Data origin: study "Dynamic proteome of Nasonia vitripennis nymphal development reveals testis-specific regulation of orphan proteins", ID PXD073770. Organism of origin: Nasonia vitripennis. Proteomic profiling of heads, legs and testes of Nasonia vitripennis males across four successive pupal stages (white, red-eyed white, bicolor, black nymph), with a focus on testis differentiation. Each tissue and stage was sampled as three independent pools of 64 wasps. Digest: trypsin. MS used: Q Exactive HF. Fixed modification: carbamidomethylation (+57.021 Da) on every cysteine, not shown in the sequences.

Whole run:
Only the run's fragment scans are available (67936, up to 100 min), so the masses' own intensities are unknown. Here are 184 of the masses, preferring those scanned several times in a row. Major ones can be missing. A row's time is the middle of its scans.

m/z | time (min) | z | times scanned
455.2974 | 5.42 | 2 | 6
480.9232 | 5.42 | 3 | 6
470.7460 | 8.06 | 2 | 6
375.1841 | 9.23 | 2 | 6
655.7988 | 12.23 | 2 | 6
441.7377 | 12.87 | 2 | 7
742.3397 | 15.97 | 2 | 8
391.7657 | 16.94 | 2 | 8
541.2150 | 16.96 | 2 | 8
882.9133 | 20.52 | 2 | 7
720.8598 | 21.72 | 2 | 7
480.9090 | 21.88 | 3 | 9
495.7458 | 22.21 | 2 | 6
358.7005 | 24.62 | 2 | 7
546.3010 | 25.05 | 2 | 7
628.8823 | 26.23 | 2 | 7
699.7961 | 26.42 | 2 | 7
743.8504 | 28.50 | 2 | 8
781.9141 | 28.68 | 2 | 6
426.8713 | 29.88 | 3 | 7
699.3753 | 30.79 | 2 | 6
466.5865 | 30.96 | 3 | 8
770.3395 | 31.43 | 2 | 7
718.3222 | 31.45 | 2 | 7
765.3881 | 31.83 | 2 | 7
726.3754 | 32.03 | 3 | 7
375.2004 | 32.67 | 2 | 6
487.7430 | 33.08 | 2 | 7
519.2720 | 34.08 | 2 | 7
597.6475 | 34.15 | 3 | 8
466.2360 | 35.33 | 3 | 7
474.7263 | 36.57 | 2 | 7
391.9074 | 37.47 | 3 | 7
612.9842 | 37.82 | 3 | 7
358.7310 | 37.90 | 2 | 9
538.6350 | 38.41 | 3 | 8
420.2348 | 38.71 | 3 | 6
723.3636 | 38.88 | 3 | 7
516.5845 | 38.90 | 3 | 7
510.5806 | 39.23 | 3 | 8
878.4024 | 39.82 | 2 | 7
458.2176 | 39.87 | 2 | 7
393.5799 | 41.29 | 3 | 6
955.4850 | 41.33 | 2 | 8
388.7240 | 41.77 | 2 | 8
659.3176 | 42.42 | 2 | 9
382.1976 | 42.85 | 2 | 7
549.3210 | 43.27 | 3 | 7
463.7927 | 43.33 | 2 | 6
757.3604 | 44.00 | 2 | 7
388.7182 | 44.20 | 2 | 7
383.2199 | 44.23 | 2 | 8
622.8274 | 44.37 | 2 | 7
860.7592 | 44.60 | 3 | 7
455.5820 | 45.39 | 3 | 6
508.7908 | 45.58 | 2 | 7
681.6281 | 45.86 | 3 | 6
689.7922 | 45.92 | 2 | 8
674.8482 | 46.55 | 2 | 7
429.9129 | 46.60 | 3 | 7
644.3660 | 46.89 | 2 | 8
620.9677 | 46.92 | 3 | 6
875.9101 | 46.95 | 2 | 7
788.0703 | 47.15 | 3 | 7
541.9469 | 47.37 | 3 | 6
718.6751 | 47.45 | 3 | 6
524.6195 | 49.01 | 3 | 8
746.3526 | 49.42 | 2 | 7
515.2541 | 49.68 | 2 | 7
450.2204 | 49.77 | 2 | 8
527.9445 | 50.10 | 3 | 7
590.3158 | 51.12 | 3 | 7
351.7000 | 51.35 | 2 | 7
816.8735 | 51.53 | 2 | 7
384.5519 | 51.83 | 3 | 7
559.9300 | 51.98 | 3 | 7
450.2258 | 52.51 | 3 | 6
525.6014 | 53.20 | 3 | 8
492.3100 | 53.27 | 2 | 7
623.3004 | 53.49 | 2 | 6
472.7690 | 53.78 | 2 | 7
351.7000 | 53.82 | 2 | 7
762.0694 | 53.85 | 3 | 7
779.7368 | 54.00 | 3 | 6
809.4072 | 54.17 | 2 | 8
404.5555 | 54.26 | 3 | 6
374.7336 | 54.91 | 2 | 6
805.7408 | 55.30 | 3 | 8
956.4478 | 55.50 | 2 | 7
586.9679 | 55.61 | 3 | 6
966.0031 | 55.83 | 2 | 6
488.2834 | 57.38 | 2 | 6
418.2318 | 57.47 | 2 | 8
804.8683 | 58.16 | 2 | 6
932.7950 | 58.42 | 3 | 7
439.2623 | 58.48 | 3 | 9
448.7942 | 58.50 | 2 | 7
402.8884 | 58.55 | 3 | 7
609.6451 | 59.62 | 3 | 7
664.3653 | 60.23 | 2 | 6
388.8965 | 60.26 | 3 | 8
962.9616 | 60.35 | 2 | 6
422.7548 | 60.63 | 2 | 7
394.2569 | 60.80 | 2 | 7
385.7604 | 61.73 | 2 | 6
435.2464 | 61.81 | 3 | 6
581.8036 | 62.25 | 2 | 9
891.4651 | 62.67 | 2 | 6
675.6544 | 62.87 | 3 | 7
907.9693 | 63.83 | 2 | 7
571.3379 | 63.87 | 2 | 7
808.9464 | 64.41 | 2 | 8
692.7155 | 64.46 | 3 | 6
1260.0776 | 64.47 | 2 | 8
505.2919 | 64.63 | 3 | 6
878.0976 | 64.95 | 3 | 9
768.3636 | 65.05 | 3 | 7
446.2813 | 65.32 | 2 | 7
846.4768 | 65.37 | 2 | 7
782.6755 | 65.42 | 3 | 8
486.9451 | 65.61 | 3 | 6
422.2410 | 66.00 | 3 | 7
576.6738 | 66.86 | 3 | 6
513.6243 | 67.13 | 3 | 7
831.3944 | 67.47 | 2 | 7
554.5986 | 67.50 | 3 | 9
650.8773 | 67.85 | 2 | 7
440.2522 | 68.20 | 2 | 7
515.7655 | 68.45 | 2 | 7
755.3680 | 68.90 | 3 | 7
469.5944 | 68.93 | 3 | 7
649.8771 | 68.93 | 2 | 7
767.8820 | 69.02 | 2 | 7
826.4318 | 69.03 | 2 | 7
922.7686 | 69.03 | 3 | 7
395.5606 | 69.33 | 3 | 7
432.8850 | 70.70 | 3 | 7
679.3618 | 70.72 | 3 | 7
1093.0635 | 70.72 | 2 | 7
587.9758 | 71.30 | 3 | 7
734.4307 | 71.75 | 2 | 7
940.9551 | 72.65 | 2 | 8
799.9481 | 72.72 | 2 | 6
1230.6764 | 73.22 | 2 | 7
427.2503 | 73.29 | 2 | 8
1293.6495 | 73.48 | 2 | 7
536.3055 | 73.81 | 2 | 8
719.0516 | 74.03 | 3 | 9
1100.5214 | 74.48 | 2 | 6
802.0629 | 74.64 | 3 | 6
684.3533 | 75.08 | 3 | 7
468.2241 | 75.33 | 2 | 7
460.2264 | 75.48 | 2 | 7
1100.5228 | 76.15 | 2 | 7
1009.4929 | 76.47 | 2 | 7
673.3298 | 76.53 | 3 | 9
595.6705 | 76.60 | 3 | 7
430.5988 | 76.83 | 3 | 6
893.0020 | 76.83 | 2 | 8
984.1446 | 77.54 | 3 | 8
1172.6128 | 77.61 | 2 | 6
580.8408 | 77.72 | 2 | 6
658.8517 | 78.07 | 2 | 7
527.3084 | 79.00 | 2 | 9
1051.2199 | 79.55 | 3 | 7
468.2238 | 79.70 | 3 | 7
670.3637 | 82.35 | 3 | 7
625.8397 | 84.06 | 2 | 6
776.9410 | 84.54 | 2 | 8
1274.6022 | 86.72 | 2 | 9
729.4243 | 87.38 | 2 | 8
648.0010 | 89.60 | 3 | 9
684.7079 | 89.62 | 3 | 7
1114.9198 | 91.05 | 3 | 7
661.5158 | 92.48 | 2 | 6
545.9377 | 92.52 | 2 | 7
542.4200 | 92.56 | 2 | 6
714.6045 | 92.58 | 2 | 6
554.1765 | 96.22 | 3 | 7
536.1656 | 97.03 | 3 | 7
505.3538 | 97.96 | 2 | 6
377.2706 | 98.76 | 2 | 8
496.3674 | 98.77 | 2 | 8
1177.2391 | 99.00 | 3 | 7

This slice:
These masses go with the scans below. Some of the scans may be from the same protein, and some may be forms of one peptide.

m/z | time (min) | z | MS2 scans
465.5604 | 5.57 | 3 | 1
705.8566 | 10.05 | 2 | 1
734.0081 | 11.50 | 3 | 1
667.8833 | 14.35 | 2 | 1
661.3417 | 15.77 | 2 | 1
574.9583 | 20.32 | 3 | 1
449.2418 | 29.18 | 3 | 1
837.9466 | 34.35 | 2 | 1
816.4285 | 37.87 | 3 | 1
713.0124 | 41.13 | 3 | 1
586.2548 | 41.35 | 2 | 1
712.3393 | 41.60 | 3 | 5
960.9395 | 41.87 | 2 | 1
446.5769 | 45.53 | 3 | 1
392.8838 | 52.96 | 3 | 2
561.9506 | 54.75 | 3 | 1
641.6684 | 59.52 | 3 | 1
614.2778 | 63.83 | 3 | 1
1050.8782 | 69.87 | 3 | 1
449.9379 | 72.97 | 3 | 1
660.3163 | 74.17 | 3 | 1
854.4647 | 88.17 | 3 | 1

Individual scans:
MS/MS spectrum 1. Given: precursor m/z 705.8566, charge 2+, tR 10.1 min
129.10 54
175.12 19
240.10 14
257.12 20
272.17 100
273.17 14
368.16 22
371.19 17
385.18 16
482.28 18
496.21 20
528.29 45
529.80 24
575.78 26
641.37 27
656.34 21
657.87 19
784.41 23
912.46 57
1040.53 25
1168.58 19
Putative peptide: IEQQQQQQQPR
Chance of being right: 99%
Source protein: Uncharacterized protein (A0A7M7LNI2)
Matched peaks:
175.12,y1
257.12,internal-QQ
272.17,y2
371.19,b3
528.29,y4
656.34,y5
784.41,y6
912.46,y7
1040.53,y8
1168.58,y9

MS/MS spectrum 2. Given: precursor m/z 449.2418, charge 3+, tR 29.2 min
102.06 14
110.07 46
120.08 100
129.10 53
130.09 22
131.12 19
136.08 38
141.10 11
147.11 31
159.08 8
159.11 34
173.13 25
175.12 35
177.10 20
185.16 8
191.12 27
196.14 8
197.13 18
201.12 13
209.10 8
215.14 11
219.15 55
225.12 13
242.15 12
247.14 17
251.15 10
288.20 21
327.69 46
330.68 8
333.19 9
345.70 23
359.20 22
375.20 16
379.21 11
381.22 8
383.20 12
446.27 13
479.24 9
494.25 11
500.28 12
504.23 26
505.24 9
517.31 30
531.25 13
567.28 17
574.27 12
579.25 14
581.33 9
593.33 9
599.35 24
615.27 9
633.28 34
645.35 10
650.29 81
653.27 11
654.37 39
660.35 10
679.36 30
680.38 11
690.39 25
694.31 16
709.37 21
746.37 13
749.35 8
Putative peptide: QLVEDAPGNKFK
Chance of being right: 90%
Source protein: Alkaline phosphatase (100119466, A0A7M7G4P3)
Matched peaks:
102.06,immonium E
120.08,immonium F
129.10,y1-H2O
130.09,y1-NH3
147.11,y1
225.12,b2-NH3
242.15,b2
345.70,y6^2
381.22,y7^2
494.25,y9-H2O^2
567.28,b5-H2O
593.33,y5
690.39,y6

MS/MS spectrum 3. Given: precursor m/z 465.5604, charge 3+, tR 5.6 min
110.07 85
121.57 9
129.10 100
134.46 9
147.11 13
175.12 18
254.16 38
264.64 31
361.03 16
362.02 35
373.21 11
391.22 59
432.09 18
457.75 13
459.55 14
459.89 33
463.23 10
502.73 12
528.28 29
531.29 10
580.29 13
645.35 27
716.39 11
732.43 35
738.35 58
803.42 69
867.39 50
Putative peptide: RPHHEGTQNYR
Chance of being right: 99%
Source protein: phosphatidate phosphatase (A0A7M7IUU7)
Matched peaks:
110.07,immonium H
175.12,y1
254.16,b2
264.64,b4^2
373.21,b3-H2O
391.22,b3
459.55,prec-H2O^3
459.89,prec-NH3^3
463.23,b8-H2O^2
502.73,y8^2
528.28,b4
580.29,y4
738.35,y6
867.39,y7

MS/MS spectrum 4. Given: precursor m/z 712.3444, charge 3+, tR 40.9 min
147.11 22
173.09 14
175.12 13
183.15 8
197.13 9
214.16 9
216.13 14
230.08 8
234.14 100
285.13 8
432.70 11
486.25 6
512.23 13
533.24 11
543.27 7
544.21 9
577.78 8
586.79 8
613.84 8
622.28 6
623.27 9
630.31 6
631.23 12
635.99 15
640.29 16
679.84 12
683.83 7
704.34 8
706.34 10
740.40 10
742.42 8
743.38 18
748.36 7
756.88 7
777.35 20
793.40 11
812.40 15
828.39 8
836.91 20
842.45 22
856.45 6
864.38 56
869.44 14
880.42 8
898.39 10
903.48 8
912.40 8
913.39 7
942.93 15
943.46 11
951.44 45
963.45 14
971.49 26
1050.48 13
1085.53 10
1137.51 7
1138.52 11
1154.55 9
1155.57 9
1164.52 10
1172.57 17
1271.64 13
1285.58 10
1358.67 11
Putative peptide: NDFRPIVENSVSHQYDSK
Chance of being right: 99%
Source protein: phosphatidate phosphatase (A0A7M7IUU7)
Matched peaks:
147.11,y1
216.13,y2-H2O
230.08,b2
234.14,y2
432.70,y7^2
486.25,b8^2
512.23,y4
543.27,b9^2
544.21,internal-HQYD
577.78,b10-H2O^2
586.79,b10^2
622.28,y5-H2O
623.27,y5-NH3
635.99,y16^3
640.29,y5
679.84,b12^2
706.34,prec-H2O^3
743.38,b6
748.36,b13^2
777.35,y6
812.40,b14^2
842.45,b7
864.38,y7
942.93,b16-NH3^2
951.44,b16^2
963.45,y8
971.49,b8
1050.48,y9
1085.53,b9
1154.55,b10-H2O
1164.52,y10
1172.57,b10
1271.64,b11
1358.67,b12

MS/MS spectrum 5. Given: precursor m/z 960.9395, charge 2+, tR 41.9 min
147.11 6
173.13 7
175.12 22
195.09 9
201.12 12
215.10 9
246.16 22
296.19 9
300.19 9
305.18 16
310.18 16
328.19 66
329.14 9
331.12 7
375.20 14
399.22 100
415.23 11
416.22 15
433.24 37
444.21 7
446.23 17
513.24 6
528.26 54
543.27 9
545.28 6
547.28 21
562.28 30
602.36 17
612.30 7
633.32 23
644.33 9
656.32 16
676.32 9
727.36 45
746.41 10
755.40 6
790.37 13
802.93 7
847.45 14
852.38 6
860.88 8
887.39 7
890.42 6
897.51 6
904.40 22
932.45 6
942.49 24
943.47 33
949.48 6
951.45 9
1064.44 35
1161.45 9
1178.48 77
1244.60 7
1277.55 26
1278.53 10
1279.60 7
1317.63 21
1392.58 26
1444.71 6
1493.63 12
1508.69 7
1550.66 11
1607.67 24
Putative peptide: ISLGGTDVNCNNETAEAR
Chance of being right: 99%
Source protein: phosphatidate phosphatase (A0A7M7IUU7)
Matched peaks:
173.13,a2
175.12,y1
201.12,b2
246.16,y2
296.19,b3-H2O
329.14,internal-DVN
331.12,internal-GGTD
375.20,y3
446.23,y4
547.28,y5
644.33,b7
676.32,y6
790.37,y7
860.88,y16^2
887.39,y8-NH3
904.40,y8
1064.44,y9
1161.45,y10-NH3
1178.48,y10
1277.55,y11
1392.58,y12
1493.63,y13
1550.66,y14
1607.67,y15

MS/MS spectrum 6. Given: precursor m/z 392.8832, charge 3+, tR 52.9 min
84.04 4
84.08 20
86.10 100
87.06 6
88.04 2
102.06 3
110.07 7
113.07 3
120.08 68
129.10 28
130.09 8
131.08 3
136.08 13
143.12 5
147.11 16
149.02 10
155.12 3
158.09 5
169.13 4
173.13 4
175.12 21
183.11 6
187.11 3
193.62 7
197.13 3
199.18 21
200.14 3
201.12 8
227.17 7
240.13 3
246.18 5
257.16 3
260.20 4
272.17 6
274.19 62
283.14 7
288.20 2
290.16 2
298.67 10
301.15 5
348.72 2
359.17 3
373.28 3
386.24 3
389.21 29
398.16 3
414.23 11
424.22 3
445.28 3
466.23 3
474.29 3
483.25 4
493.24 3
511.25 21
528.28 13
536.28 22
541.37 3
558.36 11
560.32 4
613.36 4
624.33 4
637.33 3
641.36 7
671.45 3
Putative peptide: KGDINIFDVR
Chance of being right: 99%
Source protein: RAVE complex protein Rav1 C-terminal domain-containing protein (A0A7M7Q6Y1)
Matched peaks:
84.08,immonium K-NH3
86.10,immonium L/I
87.06,immonium N
88.04,immonium D
120.08,immonium F
158.09,y1-NH3
175.12,y1
257.16,y2-NH3
274.19,y2
283.14,b3-H2O
301.15,b3
386.24,a4
389.21,y3
414.23,b4
511.25,b5-NH3
528.28,b5
536.28,y4
613.36,a6
624.33,b6-NH3
641.36,b6

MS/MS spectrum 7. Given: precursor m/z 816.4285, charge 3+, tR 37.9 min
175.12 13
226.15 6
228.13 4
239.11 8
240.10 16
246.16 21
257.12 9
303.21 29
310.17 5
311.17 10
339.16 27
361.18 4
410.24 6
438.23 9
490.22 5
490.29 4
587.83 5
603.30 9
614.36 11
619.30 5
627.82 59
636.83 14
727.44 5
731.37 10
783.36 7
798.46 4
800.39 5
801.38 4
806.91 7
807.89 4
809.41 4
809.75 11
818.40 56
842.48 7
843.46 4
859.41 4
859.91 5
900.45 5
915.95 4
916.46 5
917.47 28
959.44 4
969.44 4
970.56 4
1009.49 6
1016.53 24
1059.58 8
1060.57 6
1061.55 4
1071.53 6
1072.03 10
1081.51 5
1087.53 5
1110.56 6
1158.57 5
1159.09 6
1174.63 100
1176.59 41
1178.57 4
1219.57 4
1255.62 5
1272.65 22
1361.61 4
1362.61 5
Putative peptide: KPTDTGSNSALSSDIKDIPVDKR isolated at M+3
Chance of being right: 99%
Source protein: phosphatidate phosphatase (A0A7M7IUU7)
Matched peaks:
175.12,y1
226.15,b2
303.21,y2
310.17,b3-NH3
614.36,y5
727.44,y6
783.36,b8-H2O
801.38,b8
809.41,prec-H2O^3
809.75,prec-NH3^3
842.48,y7
859.41,b17^2
859.91,b17^2 13C
915.95,b18^2
916.46,b18^2 13C
959.44,b10
970.56,y8
1071.53,b21^2
1072.03,b21^2 13C
1158.57,y22^2
1361.61,b14
1362.61,b14 13C

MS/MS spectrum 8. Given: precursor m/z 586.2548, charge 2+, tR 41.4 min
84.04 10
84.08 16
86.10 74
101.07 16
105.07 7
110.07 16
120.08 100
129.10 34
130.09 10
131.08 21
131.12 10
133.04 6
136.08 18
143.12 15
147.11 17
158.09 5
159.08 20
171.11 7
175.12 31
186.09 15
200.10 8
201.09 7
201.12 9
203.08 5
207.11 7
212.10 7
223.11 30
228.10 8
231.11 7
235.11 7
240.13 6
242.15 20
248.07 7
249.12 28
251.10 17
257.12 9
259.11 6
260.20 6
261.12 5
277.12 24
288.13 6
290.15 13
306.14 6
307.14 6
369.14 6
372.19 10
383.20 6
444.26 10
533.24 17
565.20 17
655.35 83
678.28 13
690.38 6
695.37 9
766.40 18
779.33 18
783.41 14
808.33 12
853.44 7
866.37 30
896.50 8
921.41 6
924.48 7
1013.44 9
Putative peptide: SAFSTLCDDR
Chance of being right: 99%
Source protein: phosphatidate phosphatase (A0A7M7IUU7)
Matched peaks:
86.10,immonium L/I
120.08,immonium F
131.08,a2
133.04,immonium C(cam)
158.09,y1-NH3
159.08,b2
175.12,y1
288.13,b3-H2O
290.15,y2
306.14,b3
565.20,y4
678.28,y5
779.33,y6
866.37,y7
1013.44,y8
Further peaks fit a co-eluting peptide: EFLQPNPTAR [z=2] - b2 277.12, y4 444.26, y6 655.35, y7 783.41, y8 896.50

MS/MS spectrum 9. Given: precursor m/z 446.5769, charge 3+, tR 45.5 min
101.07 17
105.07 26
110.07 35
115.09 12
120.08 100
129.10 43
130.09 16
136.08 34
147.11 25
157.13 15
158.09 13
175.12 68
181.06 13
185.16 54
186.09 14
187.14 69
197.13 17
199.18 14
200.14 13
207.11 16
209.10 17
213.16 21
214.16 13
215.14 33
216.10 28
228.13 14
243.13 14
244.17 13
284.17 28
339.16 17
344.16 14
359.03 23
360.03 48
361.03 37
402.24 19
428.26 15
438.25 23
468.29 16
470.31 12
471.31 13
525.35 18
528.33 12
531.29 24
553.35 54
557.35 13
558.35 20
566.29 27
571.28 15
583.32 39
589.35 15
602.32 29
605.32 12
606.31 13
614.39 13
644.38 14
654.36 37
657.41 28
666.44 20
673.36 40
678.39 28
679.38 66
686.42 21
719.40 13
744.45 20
Putative peptide: SQQLNLADALHK
Chance of being right: 99%
Source protein: Large ribosomal subunit protein mL62 (A0A7M7QW78)
Matched peaks:
101.07,immonium Q
110.07,immonium H
129.10,y1-H2O
130.09,y1-NH3
147.11,y1
216.10,b2
284.17,y2
344.16,b3
468.29,y4
566.29,y5-NH3
571.28,b5
583.32,y5
654.36,y6
Further peaks fit a co-eluting peptide: VRPSIIAAELNR [z=3] - y1 175.12, y3 402.24, y4 531.29, b5 553.35, y5 602.32, y6 673.36

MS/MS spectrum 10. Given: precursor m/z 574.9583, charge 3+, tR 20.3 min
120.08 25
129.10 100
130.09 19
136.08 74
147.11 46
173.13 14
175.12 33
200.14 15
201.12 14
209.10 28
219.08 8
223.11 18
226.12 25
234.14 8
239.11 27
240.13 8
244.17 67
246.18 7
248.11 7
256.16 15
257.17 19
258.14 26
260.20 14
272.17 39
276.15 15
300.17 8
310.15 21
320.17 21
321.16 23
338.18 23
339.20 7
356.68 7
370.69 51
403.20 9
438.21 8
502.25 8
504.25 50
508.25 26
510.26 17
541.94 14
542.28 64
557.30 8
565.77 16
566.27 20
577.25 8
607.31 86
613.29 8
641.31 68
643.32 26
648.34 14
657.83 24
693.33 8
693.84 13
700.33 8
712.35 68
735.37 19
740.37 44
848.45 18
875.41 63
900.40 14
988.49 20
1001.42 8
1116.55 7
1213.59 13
Putative peptide: VTHATPGALYAHTNNR
Chance of being right: 99%
Source protein: Alkaline phosphatase (100119466, A0A7M7G4P3)
Matched peaks:
136.08,immonium Y
173.13,a2
175.12,y1
201.12,b2
209.10,internal-HA
226.12,internal-PGA
239.11,internal-TH
310.15,internal-THA
320.17,b3-H2O
321.16,y5^2
338.18,b3
339.20,internal-PGAL
356.68,y6^2
403.20,y3
438.21,y7^2
504.25,y4
508.25,y14^3
510.26,b5
541.94,y15^3
607.31,y11^2
641.31,y5
657.83,y12^2
712.35,y6
735.37,b8
848.45,b9
875.41,y7
988.49,y8
1116.55,y10
1213.59,y11

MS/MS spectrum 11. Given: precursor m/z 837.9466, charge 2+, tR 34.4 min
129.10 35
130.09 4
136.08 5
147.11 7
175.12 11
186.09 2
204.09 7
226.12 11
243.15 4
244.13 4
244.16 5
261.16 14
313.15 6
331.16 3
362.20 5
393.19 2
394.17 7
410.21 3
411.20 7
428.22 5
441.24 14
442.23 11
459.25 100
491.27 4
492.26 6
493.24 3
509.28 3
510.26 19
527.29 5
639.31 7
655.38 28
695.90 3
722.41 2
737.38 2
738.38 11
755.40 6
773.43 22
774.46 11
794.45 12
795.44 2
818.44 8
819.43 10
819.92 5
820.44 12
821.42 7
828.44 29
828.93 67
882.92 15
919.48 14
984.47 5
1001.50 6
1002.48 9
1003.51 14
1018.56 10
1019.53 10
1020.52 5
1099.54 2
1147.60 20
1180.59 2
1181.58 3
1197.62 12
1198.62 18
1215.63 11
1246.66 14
Putative peptide: no peptide assigned
Part of the spectrum fits: QGNKVEVTYPVPTNK [z=2] - y1 147.11, b2 186.09, y2 261.16, y3 362.20, b4 428.22, y4 459.25, y6 655.38, y7 818.44, y8 919.48, y9 1018.56, y10 1147.60, b11 1215.63

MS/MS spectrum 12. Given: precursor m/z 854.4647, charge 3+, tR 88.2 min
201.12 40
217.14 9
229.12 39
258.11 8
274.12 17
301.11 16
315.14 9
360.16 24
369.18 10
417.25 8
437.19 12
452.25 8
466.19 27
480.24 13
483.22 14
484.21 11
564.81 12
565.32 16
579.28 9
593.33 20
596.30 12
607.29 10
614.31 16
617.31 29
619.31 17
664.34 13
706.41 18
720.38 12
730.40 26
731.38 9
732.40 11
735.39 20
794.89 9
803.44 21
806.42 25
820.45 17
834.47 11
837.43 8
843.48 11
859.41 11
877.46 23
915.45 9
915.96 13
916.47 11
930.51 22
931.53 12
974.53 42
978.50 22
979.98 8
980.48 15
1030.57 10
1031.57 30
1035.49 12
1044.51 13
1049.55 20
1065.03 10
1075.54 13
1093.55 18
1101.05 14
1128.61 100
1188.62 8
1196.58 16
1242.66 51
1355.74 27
Putative peptide: QGDLSLPDGPLLLNPTSLISAFHR
Chance of being right: 99%
Source protein: phosphatidate phosphatase (A0A7M7IUU7)
Matched peaks:
201.12,internal-LS
229.12,internal-DL
301.11,b3
480.24,internal-PDGPL
483.22,b5-H2O
484.21,b5-NH3
564.81,y10^2
593.33,internal-PDGPLL
596.30,b6-H2O
614.31,b6
617.31,y5
730.40,y6
843.48,y7
930.51,y8
974.53,y18^2
1031.57,y9
1075.54,b11-H2O
1093.55,b11
1128.61,y10
1188.62,b12-H2O
1242.66,y11
1355.74,y12
Further peaks fit a co-eluting peptide: LCYVALDFEQEM(+15.99)ATAAASTSLEK [z=3] - b2 274.12, b3 437.19, b5 607.29, b6 720.38, y7 735.39, y8 806.42, y9 877.46, y10 978.50, y11 1049.55, y12 1196.58

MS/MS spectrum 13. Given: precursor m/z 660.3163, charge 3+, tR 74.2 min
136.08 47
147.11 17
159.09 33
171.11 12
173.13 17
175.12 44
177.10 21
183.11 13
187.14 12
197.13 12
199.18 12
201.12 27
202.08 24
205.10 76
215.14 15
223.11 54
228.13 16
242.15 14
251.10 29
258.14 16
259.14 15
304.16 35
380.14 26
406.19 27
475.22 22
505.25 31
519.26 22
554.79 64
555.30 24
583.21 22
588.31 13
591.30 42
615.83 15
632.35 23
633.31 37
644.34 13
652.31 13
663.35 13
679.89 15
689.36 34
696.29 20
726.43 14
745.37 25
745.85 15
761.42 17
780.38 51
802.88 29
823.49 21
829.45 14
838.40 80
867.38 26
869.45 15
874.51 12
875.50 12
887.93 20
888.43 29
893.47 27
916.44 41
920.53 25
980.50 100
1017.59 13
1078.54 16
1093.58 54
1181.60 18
Putative peptide: FGVADSDGHLSLFQVACR
Chance of being right: 90%
Source protein: RAVE complex protein Rav1 C-terminal domain-containing protein (A0A7M7Q6Y1)
Matched peaks:
171.11,internal-VA
173.13,internal-LS-CO
175.12,y1
177.10,a2
183.11,internal-LS-H2O
201.12,internal-LS
205.10,b2
228.13,internal-QV
304.16,b3
406.19,y3
505.25,y4
615.83,y10^2
633.31,y5
644.34,y11^2
745.37,y13^2
780.38,y6
802.88,y14^2
838.40,y15^2
887.93,y16^2
893.47,y7
916.44,y17^2
980.50,y8
1093.58,y9

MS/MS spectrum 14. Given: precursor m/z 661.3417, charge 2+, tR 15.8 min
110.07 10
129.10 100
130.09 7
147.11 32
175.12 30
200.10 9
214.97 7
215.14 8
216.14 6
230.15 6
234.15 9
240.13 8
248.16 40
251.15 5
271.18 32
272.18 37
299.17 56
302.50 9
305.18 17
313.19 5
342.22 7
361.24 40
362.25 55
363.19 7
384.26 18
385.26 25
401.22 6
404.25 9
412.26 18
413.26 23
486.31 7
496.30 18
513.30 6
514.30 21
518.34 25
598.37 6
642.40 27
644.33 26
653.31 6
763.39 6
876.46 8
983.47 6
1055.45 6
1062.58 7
Putative peptide: no confident match

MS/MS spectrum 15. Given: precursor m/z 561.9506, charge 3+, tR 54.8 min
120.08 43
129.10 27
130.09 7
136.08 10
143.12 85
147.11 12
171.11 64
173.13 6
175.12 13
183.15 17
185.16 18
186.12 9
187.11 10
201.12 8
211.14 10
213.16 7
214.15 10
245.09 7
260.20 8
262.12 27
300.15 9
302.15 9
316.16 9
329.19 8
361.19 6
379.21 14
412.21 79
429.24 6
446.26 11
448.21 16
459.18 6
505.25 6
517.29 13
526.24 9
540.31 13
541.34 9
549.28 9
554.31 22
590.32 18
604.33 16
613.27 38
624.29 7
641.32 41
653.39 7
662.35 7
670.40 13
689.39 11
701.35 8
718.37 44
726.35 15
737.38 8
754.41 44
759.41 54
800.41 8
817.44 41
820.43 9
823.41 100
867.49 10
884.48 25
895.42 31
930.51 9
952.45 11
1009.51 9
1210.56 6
Putative peptide: FNVLSDLPQEQHEK
Chance of being right: 90%
Source protein: phosphatidate phosphatase (A0A7M7IUU7)
Matched peaks:
120.08,immonium F
129.10,y1-H2O
130.09,y1-NH3
147.11,y1
245.09,b2-NH3
262.12,b2
361.19,b3
448.21,y7^2
895.42,y7
1210.56,y10
Further peaks fit a co-eluting peptide: DVKPSNILVNSAGEIK [z=3] - y2 260.20, y4 446.26, y5 517.29, y6 604.33, b6 641.32, y7 718.37, b7 754.41, y8 817.44, b8 867.49

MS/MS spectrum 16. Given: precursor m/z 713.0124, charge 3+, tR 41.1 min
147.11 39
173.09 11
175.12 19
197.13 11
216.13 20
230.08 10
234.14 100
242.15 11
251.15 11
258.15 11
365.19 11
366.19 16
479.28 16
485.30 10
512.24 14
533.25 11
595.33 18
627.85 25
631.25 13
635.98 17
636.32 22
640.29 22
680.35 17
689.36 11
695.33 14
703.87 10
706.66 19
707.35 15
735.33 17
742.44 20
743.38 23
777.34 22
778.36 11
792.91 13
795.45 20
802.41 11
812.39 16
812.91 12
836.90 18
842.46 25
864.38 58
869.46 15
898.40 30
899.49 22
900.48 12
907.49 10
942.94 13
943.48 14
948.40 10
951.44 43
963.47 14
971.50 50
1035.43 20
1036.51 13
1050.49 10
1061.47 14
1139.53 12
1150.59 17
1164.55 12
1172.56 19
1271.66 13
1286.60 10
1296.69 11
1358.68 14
Putative peptide: NDFRPIVENSVSHQYDSK isolated at M+2
Chance of being right: 99%
Source protein: phosphatidate phosphatase (A0A7M7IUU7)
Matched peaks:
147.11,y1
216.13,y2-H2O
230.08,b2
234.14,y2
512.24,y4
533.25,b4
635.98,y16^3
636.32,b11^2
640.29,y5
706.66,prec-NH3^3
743.38,b6
777.34,y6
812.39,b14^2
842.46,b7
864.38,y7
942.94,b16-NH3^2
951.44,b16^2
963.47,y8
971.50,b8
1050.49,y9
1164.55,y10
1172.56,b10
1271.66,b11
1358.68,b12

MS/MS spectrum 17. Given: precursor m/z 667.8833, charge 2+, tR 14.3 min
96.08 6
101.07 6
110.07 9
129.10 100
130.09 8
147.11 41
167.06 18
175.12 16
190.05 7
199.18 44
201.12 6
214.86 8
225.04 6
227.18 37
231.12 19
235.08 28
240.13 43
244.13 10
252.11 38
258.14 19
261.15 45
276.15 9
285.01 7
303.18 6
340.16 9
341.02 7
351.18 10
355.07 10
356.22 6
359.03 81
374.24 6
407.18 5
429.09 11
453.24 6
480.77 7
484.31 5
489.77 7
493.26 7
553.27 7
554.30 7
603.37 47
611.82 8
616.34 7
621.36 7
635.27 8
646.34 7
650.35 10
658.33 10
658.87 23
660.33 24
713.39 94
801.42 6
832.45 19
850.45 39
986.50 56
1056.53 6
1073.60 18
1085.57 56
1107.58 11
Putative peptide: LLEKHPNQINK isolated at M+1
Chance of being right: 99%
Source protein: Large ribosomal subunit protein mL62 (A0A7M7QW78)
Matched peaks:
101.07,immonium Q
110.07,immonium H
129.10,y1-H2O
130.09,y1-NH3
147.11,y1
199.18,a2
227.18,b2
240.13,internal-EK-H2O
244.13,y2-NH3
258.14,internal-EK
261.15,y2
340.16,internal-PNQ
356.22,b3
374.24,y3
453.24,internal-PNQI
480.77,b8^2
484.31,b4
489.77,y8^2
554.30,y9^2
616.34,y5
621.36,b5
658.87,prec-NH3^2
713.39,y6
850.45,y7
1073.60,b9
1107.58,y9

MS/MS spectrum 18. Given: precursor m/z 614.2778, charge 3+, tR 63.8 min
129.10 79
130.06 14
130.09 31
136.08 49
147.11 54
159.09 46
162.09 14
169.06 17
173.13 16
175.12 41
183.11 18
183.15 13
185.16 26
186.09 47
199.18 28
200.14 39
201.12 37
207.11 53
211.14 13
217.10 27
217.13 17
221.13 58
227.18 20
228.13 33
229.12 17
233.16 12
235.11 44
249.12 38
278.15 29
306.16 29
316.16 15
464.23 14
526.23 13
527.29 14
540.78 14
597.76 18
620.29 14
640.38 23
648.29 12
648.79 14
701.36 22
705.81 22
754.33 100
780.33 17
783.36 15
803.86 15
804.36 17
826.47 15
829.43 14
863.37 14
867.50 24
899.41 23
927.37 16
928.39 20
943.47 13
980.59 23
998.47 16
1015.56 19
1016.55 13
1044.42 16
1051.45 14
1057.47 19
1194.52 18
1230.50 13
Putative peptide: FSVPSEHEETSFWMK
Chance of being right: 99%
Source protein: Alkaline phosphatase (100119466, A0A7M7G4P3)
Matched peaks:
129.10,y1-H2O
130.09,y1-NH3
147.11,y1
159.09,immonium W
207.11,a2
217.10,b2-H2O
235.11,b2
278.15,y2
464.23,y3
597.76,y9^2
705.81,y11^2
754.33,y12^2
803.86,y13^2
804.36,y13^2 13C
1057.47,y8
1194.52,y9

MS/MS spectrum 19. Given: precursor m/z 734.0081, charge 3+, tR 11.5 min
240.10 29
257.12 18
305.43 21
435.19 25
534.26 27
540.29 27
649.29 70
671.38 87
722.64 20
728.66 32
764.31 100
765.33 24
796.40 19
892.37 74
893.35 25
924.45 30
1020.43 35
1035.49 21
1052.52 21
Putative peptide: RYDVDDQQQQQQQHQQK
Chance of being right: 99%
Source protein: Uncharacterized protein (A0A7M7LNI2)
Matched peaks:
257.12,internal-QQ
435.19,b3
534.26,b4
540.29,y4
649.29,b5
764.31,b6
796.40,y6
892.37,b7
924.45,y7
1020.43,b8
1035.49,y8-NH3
1052.52,y8

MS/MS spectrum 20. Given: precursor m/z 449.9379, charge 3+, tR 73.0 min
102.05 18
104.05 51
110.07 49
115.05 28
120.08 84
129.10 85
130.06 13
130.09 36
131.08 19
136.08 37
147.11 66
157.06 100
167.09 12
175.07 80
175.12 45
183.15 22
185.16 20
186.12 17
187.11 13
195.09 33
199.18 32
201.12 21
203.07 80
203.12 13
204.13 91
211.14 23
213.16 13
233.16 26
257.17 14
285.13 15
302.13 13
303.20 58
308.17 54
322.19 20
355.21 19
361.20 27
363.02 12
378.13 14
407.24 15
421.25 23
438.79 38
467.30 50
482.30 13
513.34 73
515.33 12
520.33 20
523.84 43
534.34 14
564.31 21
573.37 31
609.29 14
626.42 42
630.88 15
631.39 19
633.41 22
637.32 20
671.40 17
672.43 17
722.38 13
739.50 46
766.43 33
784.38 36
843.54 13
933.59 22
Putative peptide: SDVLGHILPIVGK
Chance of being right: 99%
Source protein: phosphatidate phosphatase (A0A7M7IUU7)
Matched peaks:
110.07,immonium H
129.10,y1-H2O
130.09,y1-NH3
147.11,y1
167.09,internal-GH-CO
175.07,a2
183.15,internal-LP-CO
185.16,internal-VL-CO
186.12,y2-H2O
187.11,y2-NH3
195.09,internal-GH
203.07,b2
204.13,y2
211.14,internal-LP
213.16,internal-VL
257.17,y5^2
302.13,b3
303.20,y3
308.17,internal-LGH
407.24,internal-VLGH
421.25,internal-LGHI
438.79,y8^2
467.30,y9^2
513.34,y5
515.33,y10-NH3^2
523.84,y10^2
573.37,y11^2
609.29,b6
626.42,y6
630.88,y12^2
631.39,y12^2 13C
722.38,b7
739.50,y7
933.59,y9

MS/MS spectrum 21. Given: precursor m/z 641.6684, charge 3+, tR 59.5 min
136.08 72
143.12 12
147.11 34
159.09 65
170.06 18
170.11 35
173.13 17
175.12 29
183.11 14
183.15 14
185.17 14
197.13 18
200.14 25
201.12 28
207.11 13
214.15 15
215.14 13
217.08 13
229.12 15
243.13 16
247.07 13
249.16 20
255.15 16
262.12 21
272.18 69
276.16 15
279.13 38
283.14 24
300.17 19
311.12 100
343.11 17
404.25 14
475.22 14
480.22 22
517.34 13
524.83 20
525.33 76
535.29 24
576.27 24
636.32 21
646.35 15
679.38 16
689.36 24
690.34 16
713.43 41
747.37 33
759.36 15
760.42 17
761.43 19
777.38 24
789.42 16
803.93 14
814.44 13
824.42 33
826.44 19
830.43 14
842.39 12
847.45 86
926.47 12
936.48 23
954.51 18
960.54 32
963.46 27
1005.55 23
Putative peptide: FKVEDASWLSNEIKEK
Chance of being right: 99%
Source protein: Large ribosomal subunit protein mL62 (A0A7M7QW78)
Matched peaks:
147.11,y1
159.09,immonium W
404.25,y3
517.34,y4
690.34,b6
759.36,b7-H2O
760.42,y6
777.38,b7
824.42,b14^2
830.43,y7-NH3
847.45,y7
960.54,y8
963.46,b8

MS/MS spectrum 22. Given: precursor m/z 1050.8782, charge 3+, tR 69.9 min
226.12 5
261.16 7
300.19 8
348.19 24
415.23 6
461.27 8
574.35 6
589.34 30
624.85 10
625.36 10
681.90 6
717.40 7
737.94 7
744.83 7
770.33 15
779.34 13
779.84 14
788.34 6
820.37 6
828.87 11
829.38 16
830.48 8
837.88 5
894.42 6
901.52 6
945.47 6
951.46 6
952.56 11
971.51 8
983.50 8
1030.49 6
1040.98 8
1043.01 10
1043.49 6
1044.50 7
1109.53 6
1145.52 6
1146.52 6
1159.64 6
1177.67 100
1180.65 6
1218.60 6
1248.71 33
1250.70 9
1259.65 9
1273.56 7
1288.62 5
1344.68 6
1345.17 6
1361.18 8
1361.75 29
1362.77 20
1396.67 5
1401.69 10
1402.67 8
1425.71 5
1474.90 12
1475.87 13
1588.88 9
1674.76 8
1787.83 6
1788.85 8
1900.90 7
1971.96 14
Putative peptide: SLVQGFTCHDQGASSVILAPQHQLLISGGK isolated at M+2
Chance of being right: 99%
Source protein: RAVE complex protein Rav1 C-terminal domain-containing protein (A0A7M7Q6Y1)
Matched peaks:
226.12,internal-PQ
261.16,y3
300.19,b3
348.19,y4
461.27,y5
574.35,y6
589.34,y11^2
624.85,y12^2
717.40,internal-PQHQLL
737.94,y14^2
744.83,b14^2
779.34,b15-H2O^2
779.84,b15-NH3^2
788.34,b15^2
828.87,b16-H2O^2
829.38,b16-NH3^2
837.88,b16^2
894.42,b17^2
901.52,y18-NH3^2
952.56,y9
983.50,y28^3
1030.49,b9
1145.52,b10
1146.52,b10 13C
1159.64,y11-H2O
1177.67,y11
1248.71,y12
1273.56,b11
1344.68,b25^2
1361.18,y26^2
1474.90,y14
1674.76,b16
1787.83,b17
1788.85,b17 13C
1900.90,b18
1971.96,b19

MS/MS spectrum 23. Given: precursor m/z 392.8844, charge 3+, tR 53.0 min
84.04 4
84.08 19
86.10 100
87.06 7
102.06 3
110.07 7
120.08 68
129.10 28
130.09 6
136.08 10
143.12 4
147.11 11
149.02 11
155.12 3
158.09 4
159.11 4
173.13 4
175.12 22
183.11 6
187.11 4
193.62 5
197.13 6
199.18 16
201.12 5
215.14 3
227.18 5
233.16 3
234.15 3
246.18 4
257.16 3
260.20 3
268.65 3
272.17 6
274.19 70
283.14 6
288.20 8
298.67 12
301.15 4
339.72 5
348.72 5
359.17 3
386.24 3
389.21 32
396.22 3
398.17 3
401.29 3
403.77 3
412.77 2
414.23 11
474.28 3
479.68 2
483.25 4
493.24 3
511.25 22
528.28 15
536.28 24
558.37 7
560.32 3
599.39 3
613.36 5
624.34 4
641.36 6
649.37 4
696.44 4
The same precursor as scan 6 and at about the same time. Shared peaks include that scan's b3, b4, b5, b6, y1, y2, y3 and y4.
Putative peptide: KGDINIFDVR
Chance of being right: 99%
Source protein: RAVE complex protein Rav1 C-terminal domain-containing protein (A0A7M7Q6Y1)
Matched peaks:
84.08,immonium K-NH3
86.10,immonium L/I
87.06,immonium N
120.08,immonium F
158.09,y1-NH3
175.12,y1
257.16,y2-NH3
268.65,y4^2
274.19,y2
283.14,b3-H2O
301.15,b3
386.24,a4
389.21,y3
396.22,b4-H2O
414.23,b4
511.25,b5-NH3
528.28,b5
536.28,y4
613.36,a6
624.34,b6-NH3
641.36,b6
649.37,y5

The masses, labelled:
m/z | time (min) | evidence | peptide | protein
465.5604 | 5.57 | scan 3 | RPHHEGTQNYR | phosphatidate phosphatase (A0A7M7IUU7)
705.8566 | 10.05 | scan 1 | IEQQQQQQQPR | Uncharacterized protein (A0A7M7LNI2)
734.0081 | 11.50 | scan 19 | RYDVDDQQQQQQQHQQK | Uncharacterized protein (A0A7M7LNI2)
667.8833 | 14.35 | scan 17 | LLEKHPNQINK isolated at M+1 | Large ribosomal subunit protein mL62 (A0A7M7QW78)
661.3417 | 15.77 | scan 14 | unknown | -
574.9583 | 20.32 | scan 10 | VTHATPGALYAHTNNR | Alkaline phosphatase (A0A7M7G4P3)
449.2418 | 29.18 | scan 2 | QLVEDAPGNKFK | Alkaline phosphatase (A0A7M7G4P3)
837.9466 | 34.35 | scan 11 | unknown | -
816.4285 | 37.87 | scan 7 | KPTDTGSNSALSSDIKDIPVDKR isolated at M+3 | phosphatidate phosphatase (A0A7M7IUU7)
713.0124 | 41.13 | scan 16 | NDFRPIVENSVSHQYDSK isolated at M+2 | phosphatidate phosphatase (A0A7M7IUU7)
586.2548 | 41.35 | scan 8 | SAFSTLCDDR | phosphatidate phosphatase (A0A7M7IUU7)
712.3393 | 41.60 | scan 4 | NDFRPIVENSVSHQYDSK | phosphatidate phosphatase (A0A7M7IUU7)
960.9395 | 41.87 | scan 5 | ISLGGTDVNCNNETAEAR | phosphatidate phosphatase (A0A7M7IUU7)
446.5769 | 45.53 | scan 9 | SQQLNLADALHK | Large ribosomal subunit protein mL62 (A0A7M7QW78)
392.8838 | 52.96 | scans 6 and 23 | KGDINIFDVR | RAVE complex protein Rav1 C-terminal domain-containing protein (A0A7M7Q6Y1)
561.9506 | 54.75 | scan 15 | FNVLSDLPQEQHEK | phosphatidate phosphatase (A0A7M7IUU7)
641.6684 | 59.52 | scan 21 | FKVEDASWLSNEIKEK | Large ribosomal subunit protein mL62 (A0A7M7QW78)
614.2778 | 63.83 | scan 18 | FSVPSEHEETSFWMK | Alkaline phosphatase (A0A7M7G4P3)
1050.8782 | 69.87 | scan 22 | SLVQGFTCHDQGASSVILAPQHQLLISGGK isolated at M+2 | RAVE complex protein Rav1 C-terminal domain-containing protein (A0A7M7Q6Y1)
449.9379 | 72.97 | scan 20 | SDVLGHILPIVGK | phosphatidate phosphatase (A0A7M7IUU7)
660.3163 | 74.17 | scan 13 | FGVADSDGHLSLFQVACR | RAVE complex protein Rav1 C-terminal domain-containing protein (A0A7M7Q6Y1)
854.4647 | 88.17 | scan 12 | QGDLSLPDGPLLLNPTSLISAFHR | phosphatidate phosphatase (A0A7M7IUU7)

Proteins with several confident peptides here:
- Scans 1 and 19: 2 peptides of Uncharacterized protein (A0A7M7LNI2). These scans cover residues 782-798 and 1096-1106 of its 1355 residues.
- Scans 2, 10 and 18: 3 peptides of Alkaline phosphatase (100119466, A0A7M7G4P3). These scans cover residues 24-38, 177-192 and 214-225 of its 540 residues.
- Scans 3, 4, 5, 7, 8, 12, 15, 16 and 20: 8 peptides of phosphatidate phosphatase (A0A7M7IUU7). These scans cover residues 125-138, 344-361, 459-481, 562-579, 764-773, 953-963, 1024-1036 and 1080-1103 of its 1222 residues.
- Scans 6, 13, 22 and 23: 3 peptides of RAVE complex protein Rav1 C-terminal domain-containing protein (A0A7M7Q6Y1). These scans cover residues 3219-3236 and 3289-3328 of its 3431 residues.
- Scans 9, 17 and 21: 3 peptides of Large ribosomal subunit protein mL62 (A0A7M7QW78). These scans cover residues 97-123 and 136-147 of its 204 residues.